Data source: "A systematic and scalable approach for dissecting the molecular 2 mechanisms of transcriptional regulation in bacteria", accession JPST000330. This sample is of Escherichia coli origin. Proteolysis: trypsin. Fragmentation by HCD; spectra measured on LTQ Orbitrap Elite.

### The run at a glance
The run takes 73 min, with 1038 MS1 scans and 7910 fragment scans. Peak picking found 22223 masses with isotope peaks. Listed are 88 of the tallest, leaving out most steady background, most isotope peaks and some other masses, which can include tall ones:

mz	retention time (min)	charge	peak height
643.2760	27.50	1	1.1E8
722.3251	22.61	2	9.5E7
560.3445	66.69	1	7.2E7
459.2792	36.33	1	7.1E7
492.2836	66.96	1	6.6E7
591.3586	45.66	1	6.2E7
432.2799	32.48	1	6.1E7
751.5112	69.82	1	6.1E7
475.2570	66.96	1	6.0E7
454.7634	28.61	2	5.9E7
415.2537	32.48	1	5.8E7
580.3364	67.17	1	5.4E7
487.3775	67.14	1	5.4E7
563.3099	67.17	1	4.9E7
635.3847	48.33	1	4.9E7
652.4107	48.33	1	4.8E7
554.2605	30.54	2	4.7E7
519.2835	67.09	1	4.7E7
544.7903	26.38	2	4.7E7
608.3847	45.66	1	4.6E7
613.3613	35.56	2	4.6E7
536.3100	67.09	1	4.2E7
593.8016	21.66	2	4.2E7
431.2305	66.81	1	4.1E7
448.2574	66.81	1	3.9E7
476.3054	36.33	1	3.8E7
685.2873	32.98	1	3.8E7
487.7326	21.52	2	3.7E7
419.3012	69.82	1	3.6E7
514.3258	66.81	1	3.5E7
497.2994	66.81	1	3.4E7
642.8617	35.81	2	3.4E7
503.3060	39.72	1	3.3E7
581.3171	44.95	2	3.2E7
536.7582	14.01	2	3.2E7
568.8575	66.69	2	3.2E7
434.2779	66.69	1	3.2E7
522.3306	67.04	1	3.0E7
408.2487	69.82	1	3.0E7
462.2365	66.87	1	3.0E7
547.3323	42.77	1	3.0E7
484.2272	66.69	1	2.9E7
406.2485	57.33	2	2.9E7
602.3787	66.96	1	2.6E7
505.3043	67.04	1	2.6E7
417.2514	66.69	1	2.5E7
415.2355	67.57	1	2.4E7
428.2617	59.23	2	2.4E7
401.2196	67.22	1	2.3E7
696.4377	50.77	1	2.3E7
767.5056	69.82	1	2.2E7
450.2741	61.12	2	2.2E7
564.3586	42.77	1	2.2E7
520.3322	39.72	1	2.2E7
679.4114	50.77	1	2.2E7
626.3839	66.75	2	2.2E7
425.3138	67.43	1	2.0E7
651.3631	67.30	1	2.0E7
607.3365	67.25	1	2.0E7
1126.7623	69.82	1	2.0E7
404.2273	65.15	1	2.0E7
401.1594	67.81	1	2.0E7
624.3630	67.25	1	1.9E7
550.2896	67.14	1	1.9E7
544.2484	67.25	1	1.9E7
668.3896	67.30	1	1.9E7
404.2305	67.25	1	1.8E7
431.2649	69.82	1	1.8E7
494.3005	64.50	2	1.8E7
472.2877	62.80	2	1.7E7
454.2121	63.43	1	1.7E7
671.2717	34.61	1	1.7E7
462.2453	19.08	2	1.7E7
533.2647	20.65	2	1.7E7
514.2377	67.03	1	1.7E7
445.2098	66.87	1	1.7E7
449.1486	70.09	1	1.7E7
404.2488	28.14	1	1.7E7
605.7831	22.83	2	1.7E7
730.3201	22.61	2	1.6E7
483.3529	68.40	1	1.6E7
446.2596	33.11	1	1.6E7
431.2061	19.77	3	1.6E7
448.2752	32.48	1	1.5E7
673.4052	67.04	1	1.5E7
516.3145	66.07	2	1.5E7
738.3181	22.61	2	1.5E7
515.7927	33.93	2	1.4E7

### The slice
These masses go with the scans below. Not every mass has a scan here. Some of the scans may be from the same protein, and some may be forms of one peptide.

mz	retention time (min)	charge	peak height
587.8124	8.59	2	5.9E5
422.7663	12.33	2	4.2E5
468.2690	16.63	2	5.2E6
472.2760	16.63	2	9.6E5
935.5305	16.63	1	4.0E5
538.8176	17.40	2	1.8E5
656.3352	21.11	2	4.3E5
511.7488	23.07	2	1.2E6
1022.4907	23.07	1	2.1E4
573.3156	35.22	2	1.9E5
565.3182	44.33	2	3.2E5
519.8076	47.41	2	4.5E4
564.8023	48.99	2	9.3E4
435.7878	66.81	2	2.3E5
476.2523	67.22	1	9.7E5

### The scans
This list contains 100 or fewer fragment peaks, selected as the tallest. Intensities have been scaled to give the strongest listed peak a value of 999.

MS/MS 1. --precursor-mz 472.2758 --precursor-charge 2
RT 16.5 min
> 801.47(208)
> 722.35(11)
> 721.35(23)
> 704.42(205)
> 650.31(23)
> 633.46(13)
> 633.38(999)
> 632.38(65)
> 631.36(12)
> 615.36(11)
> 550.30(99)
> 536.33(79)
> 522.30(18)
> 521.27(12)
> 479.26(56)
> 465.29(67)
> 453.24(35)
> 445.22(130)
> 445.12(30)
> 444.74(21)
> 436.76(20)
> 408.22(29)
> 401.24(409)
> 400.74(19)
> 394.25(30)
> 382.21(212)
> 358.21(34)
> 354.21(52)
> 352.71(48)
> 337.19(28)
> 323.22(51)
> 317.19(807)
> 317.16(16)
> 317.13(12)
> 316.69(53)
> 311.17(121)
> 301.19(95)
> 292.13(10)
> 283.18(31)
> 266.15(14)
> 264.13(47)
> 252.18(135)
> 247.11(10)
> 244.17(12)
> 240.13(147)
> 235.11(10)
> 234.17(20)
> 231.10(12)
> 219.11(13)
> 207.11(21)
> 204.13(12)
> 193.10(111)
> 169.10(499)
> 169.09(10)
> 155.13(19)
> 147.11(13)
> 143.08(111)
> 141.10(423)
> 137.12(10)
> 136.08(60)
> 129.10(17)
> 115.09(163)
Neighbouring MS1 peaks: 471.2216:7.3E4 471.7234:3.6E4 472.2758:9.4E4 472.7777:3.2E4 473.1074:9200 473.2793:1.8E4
Fragment ions: {"y7": 633.38, "y7^2": 317.19, "internal-AP": 169.10, "internal-AP-CO": 141.10, "y9^2": 401.24, "internal-PAAAA": 382.21, "y9": 801.47, "y8": 704.42, "a2": 115.09, "b3": 240.13, "y2": 252.18, "b4": 311.17, "b2": 143.08, "b7": 550.30, "y6": 536.33, "y5": 465.29, "b6": 479.26, "y3": 323.22, "y8^2": 352.71, "a4": 283.18, "y4": 394.25, "b5": 408.22, "internal-APAP": 337.19, "y10^2": 436.76, "y2-H2O": 234.17, "y1": 155.13, "a7": 522.30, "internal-PAP": 266.15, "y1-H2O": 137.12}
Peptide: AAPAPAAAAPK(+8.01)
Chance of being right: 99%
Other possibilities: n/a
From: PTS system mannose-specific EIIAB component (manX, P69799)

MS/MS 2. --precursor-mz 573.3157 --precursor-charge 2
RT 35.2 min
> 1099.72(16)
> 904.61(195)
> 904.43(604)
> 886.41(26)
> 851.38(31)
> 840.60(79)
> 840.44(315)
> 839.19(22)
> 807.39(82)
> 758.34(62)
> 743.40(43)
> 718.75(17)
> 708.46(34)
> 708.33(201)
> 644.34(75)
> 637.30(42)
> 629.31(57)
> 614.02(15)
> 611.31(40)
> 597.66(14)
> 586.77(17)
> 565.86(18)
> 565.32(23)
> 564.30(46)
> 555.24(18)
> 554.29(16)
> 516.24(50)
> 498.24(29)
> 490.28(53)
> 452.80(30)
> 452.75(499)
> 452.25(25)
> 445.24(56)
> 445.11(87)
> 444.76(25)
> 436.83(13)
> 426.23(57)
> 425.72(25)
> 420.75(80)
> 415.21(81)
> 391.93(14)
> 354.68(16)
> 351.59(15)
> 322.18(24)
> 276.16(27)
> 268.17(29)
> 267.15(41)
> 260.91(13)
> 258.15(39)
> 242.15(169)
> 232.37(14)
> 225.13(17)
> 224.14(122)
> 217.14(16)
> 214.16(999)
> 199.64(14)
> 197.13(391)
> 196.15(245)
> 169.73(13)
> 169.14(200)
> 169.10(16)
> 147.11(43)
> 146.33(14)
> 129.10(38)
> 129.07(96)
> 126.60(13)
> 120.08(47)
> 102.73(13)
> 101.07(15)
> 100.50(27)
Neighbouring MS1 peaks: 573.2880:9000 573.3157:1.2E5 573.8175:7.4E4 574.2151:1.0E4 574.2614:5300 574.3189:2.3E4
Fragment ions: {"a2": 214.16, "y8^2": 452.75, "y6": 708.33, "b2": 242.15, "b2-H2O": 224.14, "internal-PVAM(+15.99)": 415.21, "y8-CH4SO^2": 420.75, "y4": 490.28, "p-H2O^2": 564.30, "y1": 147.11, "y5": 637.30, "y2-H2O": 258.15, "y1-H2O": 129.10, "internal-PVA": 268.17, "y2": 276.16, "b3-NH3": 322.18, "b2-NH3": 225.13, "y6^2": 354.68, "a1": 101.07}
Peptide: QIPVAM(+15.99)TLEK
Chance of being right: 99%
Other possibilities: n/a
From: Homoserine kinase (thrB, Q8XA82)

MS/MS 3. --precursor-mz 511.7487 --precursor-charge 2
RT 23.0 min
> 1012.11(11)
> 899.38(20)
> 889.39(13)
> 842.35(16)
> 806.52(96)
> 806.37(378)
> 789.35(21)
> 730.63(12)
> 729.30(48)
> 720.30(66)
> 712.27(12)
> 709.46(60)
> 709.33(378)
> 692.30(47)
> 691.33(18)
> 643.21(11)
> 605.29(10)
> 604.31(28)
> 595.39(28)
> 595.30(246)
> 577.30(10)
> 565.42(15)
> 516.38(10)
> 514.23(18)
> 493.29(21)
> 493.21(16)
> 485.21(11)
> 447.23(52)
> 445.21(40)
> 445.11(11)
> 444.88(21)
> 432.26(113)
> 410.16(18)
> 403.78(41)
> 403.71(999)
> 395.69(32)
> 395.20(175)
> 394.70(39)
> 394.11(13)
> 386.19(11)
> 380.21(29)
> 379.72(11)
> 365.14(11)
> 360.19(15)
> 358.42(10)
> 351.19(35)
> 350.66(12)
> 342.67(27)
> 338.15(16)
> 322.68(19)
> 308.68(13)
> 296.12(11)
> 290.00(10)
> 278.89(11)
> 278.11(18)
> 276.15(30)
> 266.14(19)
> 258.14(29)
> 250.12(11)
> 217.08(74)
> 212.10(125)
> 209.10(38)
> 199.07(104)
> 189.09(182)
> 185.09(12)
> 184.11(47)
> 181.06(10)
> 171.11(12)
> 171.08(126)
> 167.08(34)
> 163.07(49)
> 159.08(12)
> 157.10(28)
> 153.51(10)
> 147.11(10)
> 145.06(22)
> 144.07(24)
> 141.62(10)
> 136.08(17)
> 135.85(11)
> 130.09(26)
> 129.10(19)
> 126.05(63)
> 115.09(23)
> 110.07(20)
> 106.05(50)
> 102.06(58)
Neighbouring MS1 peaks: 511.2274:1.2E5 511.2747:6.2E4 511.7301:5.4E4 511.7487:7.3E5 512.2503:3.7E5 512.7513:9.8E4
Fragment ions: {"y7^2": 403.71, "a2": 189.09, "y7-NH3^2": 395.20, "internal-PN": 212.10, "y4": 432.26, "b2-H2O": 199.07, "b2": 217.08, "a1": 102.06, "y8^2": 447.23, "y1": 106.05, "y2": 163.07, "internal-PN-CO": 184.11, "internal-SP-H2O": 167.08, "y7-NH3^2 13C": 395.69, "y3": 276.15, "y3-H2O": 258.14, "internal-SP-CO": 157.10, "y2-H2O": 145.06, "internal-NY": 278.11, "immonium Y": 136.08, "internal-LG": 171.11, "internal-SP": 185.09, "b3-H2O": 296.12, "internal-NY-CO": 250.12}
Peptide: ESPNYRLGS
Chance of being right: 99%
Other possibilities: n/a
From: Inosine-5'-monophosphate dehydrogenase (guaB, P0ADG8)

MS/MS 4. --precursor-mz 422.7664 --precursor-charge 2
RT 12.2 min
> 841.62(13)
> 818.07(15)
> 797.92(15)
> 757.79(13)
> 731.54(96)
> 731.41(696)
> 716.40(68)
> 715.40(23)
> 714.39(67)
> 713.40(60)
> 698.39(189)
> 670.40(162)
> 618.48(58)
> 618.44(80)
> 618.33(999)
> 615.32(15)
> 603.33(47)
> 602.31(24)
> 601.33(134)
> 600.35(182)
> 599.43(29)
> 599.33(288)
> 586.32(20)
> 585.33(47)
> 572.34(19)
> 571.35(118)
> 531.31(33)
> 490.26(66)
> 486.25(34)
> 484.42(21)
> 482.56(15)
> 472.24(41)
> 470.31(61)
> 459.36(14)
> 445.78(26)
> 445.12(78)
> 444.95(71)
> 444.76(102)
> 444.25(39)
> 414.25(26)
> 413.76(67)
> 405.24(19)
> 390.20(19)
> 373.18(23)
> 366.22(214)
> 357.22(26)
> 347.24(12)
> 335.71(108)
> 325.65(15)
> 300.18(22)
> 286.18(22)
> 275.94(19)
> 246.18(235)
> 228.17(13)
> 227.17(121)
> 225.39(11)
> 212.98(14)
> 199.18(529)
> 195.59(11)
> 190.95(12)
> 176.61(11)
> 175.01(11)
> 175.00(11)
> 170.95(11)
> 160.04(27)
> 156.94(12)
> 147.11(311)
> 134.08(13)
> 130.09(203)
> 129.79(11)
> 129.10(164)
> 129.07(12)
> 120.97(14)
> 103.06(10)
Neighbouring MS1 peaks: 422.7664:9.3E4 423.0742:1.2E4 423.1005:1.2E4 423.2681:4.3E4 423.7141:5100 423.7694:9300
Fragment ions: {"a2": 199.18, "y1": 147.11, "y2": 246.18, "y6^2": 366.22, "y1-NH3": 130.09, "y5-H2O": 600.35, "y1-H2O": 129.10, "y5-NH3": 601.33, "b2": 227.17, "p-H2O^2": 413.76, "b4": 470.31, "internal-SREV": 472.24, "y3-H2O": 357.22, "p-NH3^2": 414.25, "internal-SRE": 373.18, "b5^2": 300.18, "y2-H2O": 228.17}
Peptide: LLSREVK
Chance of being right: 99%
Other possibilities: n/a
From: Enterobactin synthase component B (entB, P0ADI5)

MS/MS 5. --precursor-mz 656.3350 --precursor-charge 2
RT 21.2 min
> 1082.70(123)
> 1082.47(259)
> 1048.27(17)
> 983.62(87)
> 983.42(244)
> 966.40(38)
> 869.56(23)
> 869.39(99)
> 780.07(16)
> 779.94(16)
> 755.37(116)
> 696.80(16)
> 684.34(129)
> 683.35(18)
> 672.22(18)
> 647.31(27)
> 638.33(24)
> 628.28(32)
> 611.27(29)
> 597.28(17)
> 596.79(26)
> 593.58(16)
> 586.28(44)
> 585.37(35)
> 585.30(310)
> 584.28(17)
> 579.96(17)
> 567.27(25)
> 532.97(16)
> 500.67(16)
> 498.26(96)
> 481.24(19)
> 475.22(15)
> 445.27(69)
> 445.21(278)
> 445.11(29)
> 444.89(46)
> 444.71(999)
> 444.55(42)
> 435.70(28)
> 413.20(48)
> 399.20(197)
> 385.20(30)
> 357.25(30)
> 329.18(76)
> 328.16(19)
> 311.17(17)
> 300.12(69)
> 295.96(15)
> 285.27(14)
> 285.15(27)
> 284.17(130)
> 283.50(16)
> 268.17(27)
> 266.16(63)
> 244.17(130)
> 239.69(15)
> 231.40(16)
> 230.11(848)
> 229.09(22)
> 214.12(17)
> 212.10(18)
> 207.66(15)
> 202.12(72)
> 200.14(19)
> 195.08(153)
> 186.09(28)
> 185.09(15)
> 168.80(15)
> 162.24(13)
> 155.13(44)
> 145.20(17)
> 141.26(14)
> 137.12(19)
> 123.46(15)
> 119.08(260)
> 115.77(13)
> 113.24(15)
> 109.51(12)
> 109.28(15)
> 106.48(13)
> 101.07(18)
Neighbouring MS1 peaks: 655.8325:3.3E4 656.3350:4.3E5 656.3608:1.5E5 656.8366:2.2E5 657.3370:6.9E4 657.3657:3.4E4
Fragment ions: {"b2": 230.11, "y5": 585.30, "y3": 399.20, "y2": 284.17, "y4": 498.26, "b3": 329.18, "a2": 202.12, "y2-H2O": 266.16, "y1": 155.13, "internal-NAV": 285.15, "y4-NH3": 481.24, "internal-VNN": 328.16, "y1-H2O": 137.12, "b2-H2O": 212.10, "immonium Q": 101.07, "b3-H2O": 311.17}
Peptide: TQVNNAVSVDEK(+8.01)
Chance of being right: 99%
Other possibilities: n/a
From: PTS system mannose-specific EIIAB component (manX, P69799)

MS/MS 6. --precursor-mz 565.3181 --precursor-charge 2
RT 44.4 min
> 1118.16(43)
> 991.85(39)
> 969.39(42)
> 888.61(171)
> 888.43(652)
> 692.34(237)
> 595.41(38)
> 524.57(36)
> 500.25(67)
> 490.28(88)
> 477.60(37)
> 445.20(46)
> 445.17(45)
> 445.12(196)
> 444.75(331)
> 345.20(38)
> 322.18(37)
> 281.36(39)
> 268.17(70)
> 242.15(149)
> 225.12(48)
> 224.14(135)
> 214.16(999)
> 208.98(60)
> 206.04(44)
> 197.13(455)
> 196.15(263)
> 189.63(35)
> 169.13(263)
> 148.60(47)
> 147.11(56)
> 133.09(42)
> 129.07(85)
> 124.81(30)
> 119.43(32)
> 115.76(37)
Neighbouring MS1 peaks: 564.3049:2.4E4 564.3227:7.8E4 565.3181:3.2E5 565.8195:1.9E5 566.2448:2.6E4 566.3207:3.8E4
Against scan 2, this peptide measures about 16.00 Da lighter. The peaks in common include scan 2's b2, y1 and y4. Moved by the same mass, divided by the ion's charge: that scan's y8^2 to 444.75.
Fragment ions: {"a2": 214.16, "internal-PV": 197.13, "y8^2": 444.75, "internal-PV-CO": 169.13, "b2": 242.15, "b2-H2O": 224.14, "y4": 490.28, "internal-PVA": 268.17, "y1": 147.11, "b2-NH3": 225.12, "b3-NH3": 322.18}
Peptide: QIPVAMTLEK
Chance of being right: 90%
Other possibilities: n/a
From: Homoserine kinase (thrB, Q8XA82)

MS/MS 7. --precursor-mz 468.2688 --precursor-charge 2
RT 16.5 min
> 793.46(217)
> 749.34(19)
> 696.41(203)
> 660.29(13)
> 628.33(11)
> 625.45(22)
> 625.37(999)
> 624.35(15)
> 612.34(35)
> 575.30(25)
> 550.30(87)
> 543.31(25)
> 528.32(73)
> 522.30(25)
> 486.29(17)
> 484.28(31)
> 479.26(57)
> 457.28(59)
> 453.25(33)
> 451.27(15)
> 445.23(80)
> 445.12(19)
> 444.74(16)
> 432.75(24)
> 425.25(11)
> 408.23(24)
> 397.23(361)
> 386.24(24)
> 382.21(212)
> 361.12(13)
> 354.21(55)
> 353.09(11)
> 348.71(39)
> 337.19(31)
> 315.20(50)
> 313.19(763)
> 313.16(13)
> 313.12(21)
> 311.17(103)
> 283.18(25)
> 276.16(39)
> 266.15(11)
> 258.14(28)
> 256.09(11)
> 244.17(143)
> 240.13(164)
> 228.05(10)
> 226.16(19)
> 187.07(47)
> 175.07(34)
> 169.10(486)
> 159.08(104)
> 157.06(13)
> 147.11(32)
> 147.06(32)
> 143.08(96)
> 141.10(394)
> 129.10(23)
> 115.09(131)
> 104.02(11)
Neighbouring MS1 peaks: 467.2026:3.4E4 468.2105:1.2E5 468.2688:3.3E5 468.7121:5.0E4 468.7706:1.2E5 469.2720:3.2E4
Relative to scan 1, the neutral mass is about 8.01 Da lighter. The peaks in common include that scan's b2, b3, b4, b5, b6 and b7. Moved by the same mass: scan 1's y1 to 147.11, y2 to 244.17, y3 to 315.20, y4 to 386.24, y5 to 457.28.
Fragment ions: {"y7": 625.37, "y7^2": 313.19, "internal-AP": 169.10, "internal-AP-CO": 141.10, "y9^2": 397.23, "y9": 793.46, "internal-PAAAA": 382.21, "y8": 696.41, "b3": 240.13, "y2": 244.17, "a2": 115.09, "b4": 311.17, "b2": 143.08, "b7": 550.30, "y6": 528.32, "y5": 457.28, "b6": 479.26, "y3": 315.20, "y8^2": 348.71, "y1": 147.11, "internal-APAP": 337.19, "a4": 283.18, "a7": 522.30, "y10^2": 432.75, "b5": 408.23, "y4": 386.24, "y1-H2O": 129.10, "y2-H2O": 226.16, "a6": 451.27, "internal-PAP": 266.15}
Peptide: AAPAPAAAAPK
Chance of being right: 99%
Other possibilities: n/a
From: PTS system mannose-specific EIIAB component (manX, P69799)

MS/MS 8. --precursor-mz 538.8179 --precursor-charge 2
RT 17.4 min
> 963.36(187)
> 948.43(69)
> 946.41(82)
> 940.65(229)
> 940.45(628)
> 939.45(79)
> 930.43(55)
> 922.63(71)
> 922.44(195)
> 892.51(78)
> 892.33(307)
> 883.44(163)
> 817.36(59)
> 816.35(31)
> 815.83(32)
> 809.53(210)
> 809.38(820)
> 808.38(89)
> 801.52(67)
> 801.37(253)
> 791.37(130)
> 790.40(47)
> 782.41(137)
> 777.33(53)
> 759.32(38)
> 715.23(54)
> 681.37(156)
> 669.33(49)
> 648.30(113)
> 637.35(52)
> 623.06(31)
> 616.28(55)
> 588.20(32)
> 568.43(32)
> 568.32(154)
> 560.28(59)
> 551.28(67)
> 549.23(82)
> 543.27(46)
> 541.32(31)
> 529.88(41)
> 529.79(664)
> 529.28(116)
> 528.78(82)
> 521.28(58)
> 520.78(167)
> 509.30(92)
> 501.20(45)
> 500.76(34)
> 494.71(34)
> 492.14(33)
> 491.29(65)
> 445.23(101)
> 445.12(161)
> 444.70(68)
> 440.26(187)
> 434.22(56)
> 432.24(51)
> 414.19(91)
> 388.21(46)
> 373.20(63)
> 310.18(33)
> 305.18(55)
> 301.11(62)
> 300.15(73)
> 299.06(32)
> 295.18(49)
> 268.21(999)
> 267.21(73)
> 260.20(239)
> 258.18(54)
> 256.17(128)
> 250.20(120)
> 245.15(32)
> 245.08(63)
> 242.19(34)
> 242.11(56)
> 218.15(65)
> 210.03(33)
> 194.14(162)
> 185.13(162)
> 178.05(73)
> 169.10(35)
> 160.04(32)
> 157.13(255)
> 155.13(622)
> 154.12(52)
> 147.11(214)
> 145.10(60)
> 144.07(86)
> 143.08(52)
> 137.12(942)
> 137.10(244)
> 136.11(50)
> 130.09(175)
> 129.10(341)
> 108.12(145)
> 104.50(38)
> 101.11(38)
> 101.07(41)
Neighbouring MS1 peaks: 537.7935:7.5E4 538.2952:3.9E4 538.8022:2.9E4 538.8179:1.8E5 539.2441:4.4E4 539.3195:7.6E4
Fragment ions: {"y2": 268.21, "y1-H2O": 137.12, "y1": 155.13, "y4": 440.26, "b2": 194.14, "y5": 568.32, "y2-H2O": 250.20, "b3": 295.18, "immonium Q": 101.07}
Peptide: K(+8.01)GTTLQGDLK(+8.01)
Chance of being right: 99%
Other possibilities: n/a
From: Superoxide dismutase [Mn] (sodA, P66828)

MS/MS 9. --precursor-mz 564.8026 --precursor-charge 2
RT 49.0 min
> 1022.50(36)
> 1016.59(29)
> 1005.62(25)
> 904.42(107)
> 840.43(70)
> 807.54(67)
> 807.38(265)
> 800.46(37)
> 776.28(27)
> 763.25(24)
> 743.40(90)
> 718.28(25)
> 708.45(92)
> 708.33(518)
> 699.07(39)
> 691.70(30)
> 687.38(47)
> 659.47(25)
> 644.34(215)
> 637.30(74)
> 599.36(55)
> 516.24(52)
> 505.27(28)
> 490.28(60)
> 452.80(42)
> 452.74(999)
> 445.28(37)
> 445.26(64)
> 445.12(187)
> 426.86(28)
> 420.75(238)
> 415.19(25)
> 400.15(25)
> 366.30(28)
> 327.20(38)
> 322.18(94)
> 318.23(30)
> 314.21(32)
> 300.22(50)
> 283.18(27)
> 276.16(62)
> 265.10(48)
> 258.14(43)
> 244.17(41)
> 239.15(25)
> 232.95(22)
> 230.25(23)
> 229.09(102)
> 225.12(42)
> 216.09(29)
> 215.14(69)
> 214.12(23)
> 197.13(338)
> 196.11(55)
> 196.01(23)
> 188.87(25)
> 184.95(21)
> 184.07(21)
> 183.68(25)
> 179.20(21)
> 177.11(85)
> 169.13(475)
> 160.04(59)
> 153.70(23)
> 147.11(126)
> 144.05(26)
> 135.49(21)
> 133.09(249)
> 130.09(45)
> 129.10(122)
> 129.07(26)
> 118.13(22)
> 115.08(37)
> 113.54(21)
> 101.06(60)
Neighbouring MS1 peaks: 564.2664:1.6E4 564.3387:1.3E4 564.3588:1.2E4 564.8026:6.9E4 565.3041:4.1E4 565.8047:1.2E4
Against scan 2, the neutral mass is about 17.03 Da lighter. The peaks in common include that scan's y1, y2 and y8^2. Shifted by that mass: that scan's b2 to 225.12.
Fragment ions: {"y8^2": 452.74, "a2": 197.13, "y8-CH4SO^2": 420.75, "y1": 147.11, "y1-H2O": 129.10, "b3": 322.18, "y2": 276.16, "y1-NH3": 130.09, "y2-H2O": 258.14, "b2": 225.12, "internal-PVAM(+15.99)": 415.19}
Peptide: (-17.03)-QIPVAM(+15.99)TLEK
Chance of being right: 99%
Other possibilities: n/a
From: Homoserine kinase (thrB, Q8XA82)

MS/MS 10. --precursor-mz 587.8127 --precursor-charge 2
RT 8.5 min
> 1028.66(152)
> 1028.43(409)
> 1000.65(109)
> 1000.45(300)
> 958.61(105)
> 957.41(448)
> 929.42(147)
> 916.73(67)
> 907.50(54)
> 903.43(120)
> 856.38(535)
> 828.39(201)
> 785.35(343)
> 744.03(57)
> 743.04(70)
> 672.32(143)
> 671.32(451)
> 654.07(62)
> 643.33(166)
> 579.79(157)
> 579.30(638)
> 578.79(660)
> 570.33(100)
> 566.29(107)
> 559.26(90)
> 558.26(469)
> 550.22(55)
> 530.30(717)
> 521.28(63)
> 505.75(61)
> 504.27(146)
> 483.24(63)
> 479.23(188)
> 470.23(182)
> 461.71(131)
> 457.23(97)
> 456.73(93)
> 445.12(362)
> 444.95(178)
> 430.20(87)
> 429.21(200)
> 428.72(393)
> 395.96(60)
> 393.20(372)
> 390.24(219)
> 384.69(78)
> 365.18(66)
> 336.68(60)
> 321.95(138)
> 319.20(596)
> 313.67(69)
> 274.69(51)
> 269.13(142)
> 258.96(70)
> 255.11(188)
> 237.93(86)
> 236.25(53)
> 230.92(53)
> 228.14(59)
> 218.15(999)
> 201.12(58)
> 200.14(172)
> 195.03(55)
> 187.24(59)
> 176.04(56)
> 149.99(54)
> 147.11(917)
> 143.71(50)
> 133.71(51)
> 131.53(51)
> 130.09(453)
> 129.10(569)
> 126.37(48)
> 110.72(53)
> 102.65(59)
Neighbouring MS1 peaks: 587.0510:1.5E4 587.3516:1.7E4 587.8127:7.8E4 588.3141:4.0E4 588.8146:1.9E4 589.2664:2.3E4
Fragment ions: {"y2": 218.15, "y1": 147.11, "y10^2": 530.30, "p-NH3^2": 579.30, "y3": 319.20, "y1-H2O": 129.10, "b5": 558.26, "y1-NH3": 130.09, "b8^2": 428.72, "b7^2": 393.20, "y4": 390.24, "b8^2 13C": 429.21, "b2-NH3": 255.11, "y2-H2O": 200.14, "b4": 430.20, "b7-NH3^2": 384.69, "internal-LN": 228.14, "y2-NH3": 201.12}
Peptide: DRSAQLNATAK
Chance of being right: 99%
Other possibilities: n/a
From: 23S rRNA (guanosine-2'-O-)-methyltransferase RlmB (rlmB, P63179)

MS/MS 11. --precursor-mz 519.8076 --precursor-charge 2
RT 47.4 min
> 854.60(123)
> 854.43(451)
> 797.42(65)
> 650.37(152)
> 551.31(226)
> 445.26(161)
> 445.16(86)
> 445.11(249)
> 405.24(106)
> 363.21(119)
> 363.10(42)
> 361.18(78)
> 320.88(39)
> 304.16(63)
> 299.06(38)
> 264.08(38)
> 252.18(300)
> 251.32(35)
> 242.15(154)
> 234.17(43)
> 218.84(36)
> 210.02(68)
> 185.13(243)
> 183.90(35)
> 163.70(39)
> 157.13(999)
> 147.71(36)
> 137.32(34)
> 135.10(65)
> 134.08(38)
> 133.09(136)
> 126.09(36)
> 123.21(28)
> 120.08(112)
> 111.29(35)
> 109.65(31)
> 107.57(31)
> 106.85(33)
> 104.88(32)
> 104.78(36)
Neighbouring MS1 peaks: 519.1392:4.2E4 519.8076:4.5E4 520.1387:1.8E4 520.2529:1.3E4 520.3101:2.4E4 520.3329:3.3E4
Fragment ions: {"a2": 157.13, "y2": 252.18, "b2": 185.13, "y5": 551.31, "b3": 242.15, "y3-H2O": 363.21, "immonium F": 120.08, "internal-GFVG": 361.18, "internal-GFV": 304.16, "y2-H2O": 234.17}
Peptide: AIGFVGIEPK(+8.01)
Chance of being right: 70%
Other possibilities: n/a
From: Regulator of sigma E protease (rseP, P0AEH2), if the peptide is right

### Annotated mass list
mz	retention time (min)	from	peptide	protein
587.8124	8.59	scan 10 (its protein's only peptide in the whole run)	DRSAQLNATAK	rlmB (rests on one peptide)
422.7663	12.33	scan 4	LLSREVK	entB
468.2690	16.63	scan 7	AAPAPAAAAPK	manX
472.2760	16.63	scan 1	AAPAPAAAAPK(+8.01)	manX
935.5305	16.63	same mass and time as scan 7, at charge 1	AAPAPAAAAPK	manX
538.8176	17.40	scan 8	K(+8.01)GTTLQGDLK(+8.01)	sodA
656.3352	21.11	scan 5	TQVNNAVSVDEK(+8.01)	manX
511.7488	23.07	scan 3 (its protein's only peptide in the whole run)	ESPNYRLGS	guaB (rests on one peptide)
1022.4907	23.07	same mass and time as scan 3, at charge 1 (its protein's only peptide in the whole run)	ESPNYRLGS	guaB (rests on one peptide)
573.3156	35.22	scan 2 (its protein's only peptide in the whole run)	QIPVAM(+15.99)TLEK	thrB (rests on one peptide)
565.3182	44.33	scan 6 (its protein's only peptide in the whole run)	QIPVAMTLEK	thrB (rests on one peptide)
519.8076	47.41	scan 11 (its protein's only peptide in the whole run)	AIGFVGIEPK(+8.01) (uncertain)	rseP, if the peptide is right (rests on one peptide)
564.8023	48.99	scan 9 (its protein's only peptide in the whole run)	(-17.03)-QIPVAM(+15.99)TLEK	thrB (rests on one peptide)
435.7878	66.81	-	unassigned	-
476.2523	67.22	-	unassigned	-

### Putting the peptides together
- Scans 1, 5 and 7: 2 peptides of PTS system mannose-specific EIIAB component (manX, P69799). These scans cover residues 137-147 and 275-286 of its 323 residues.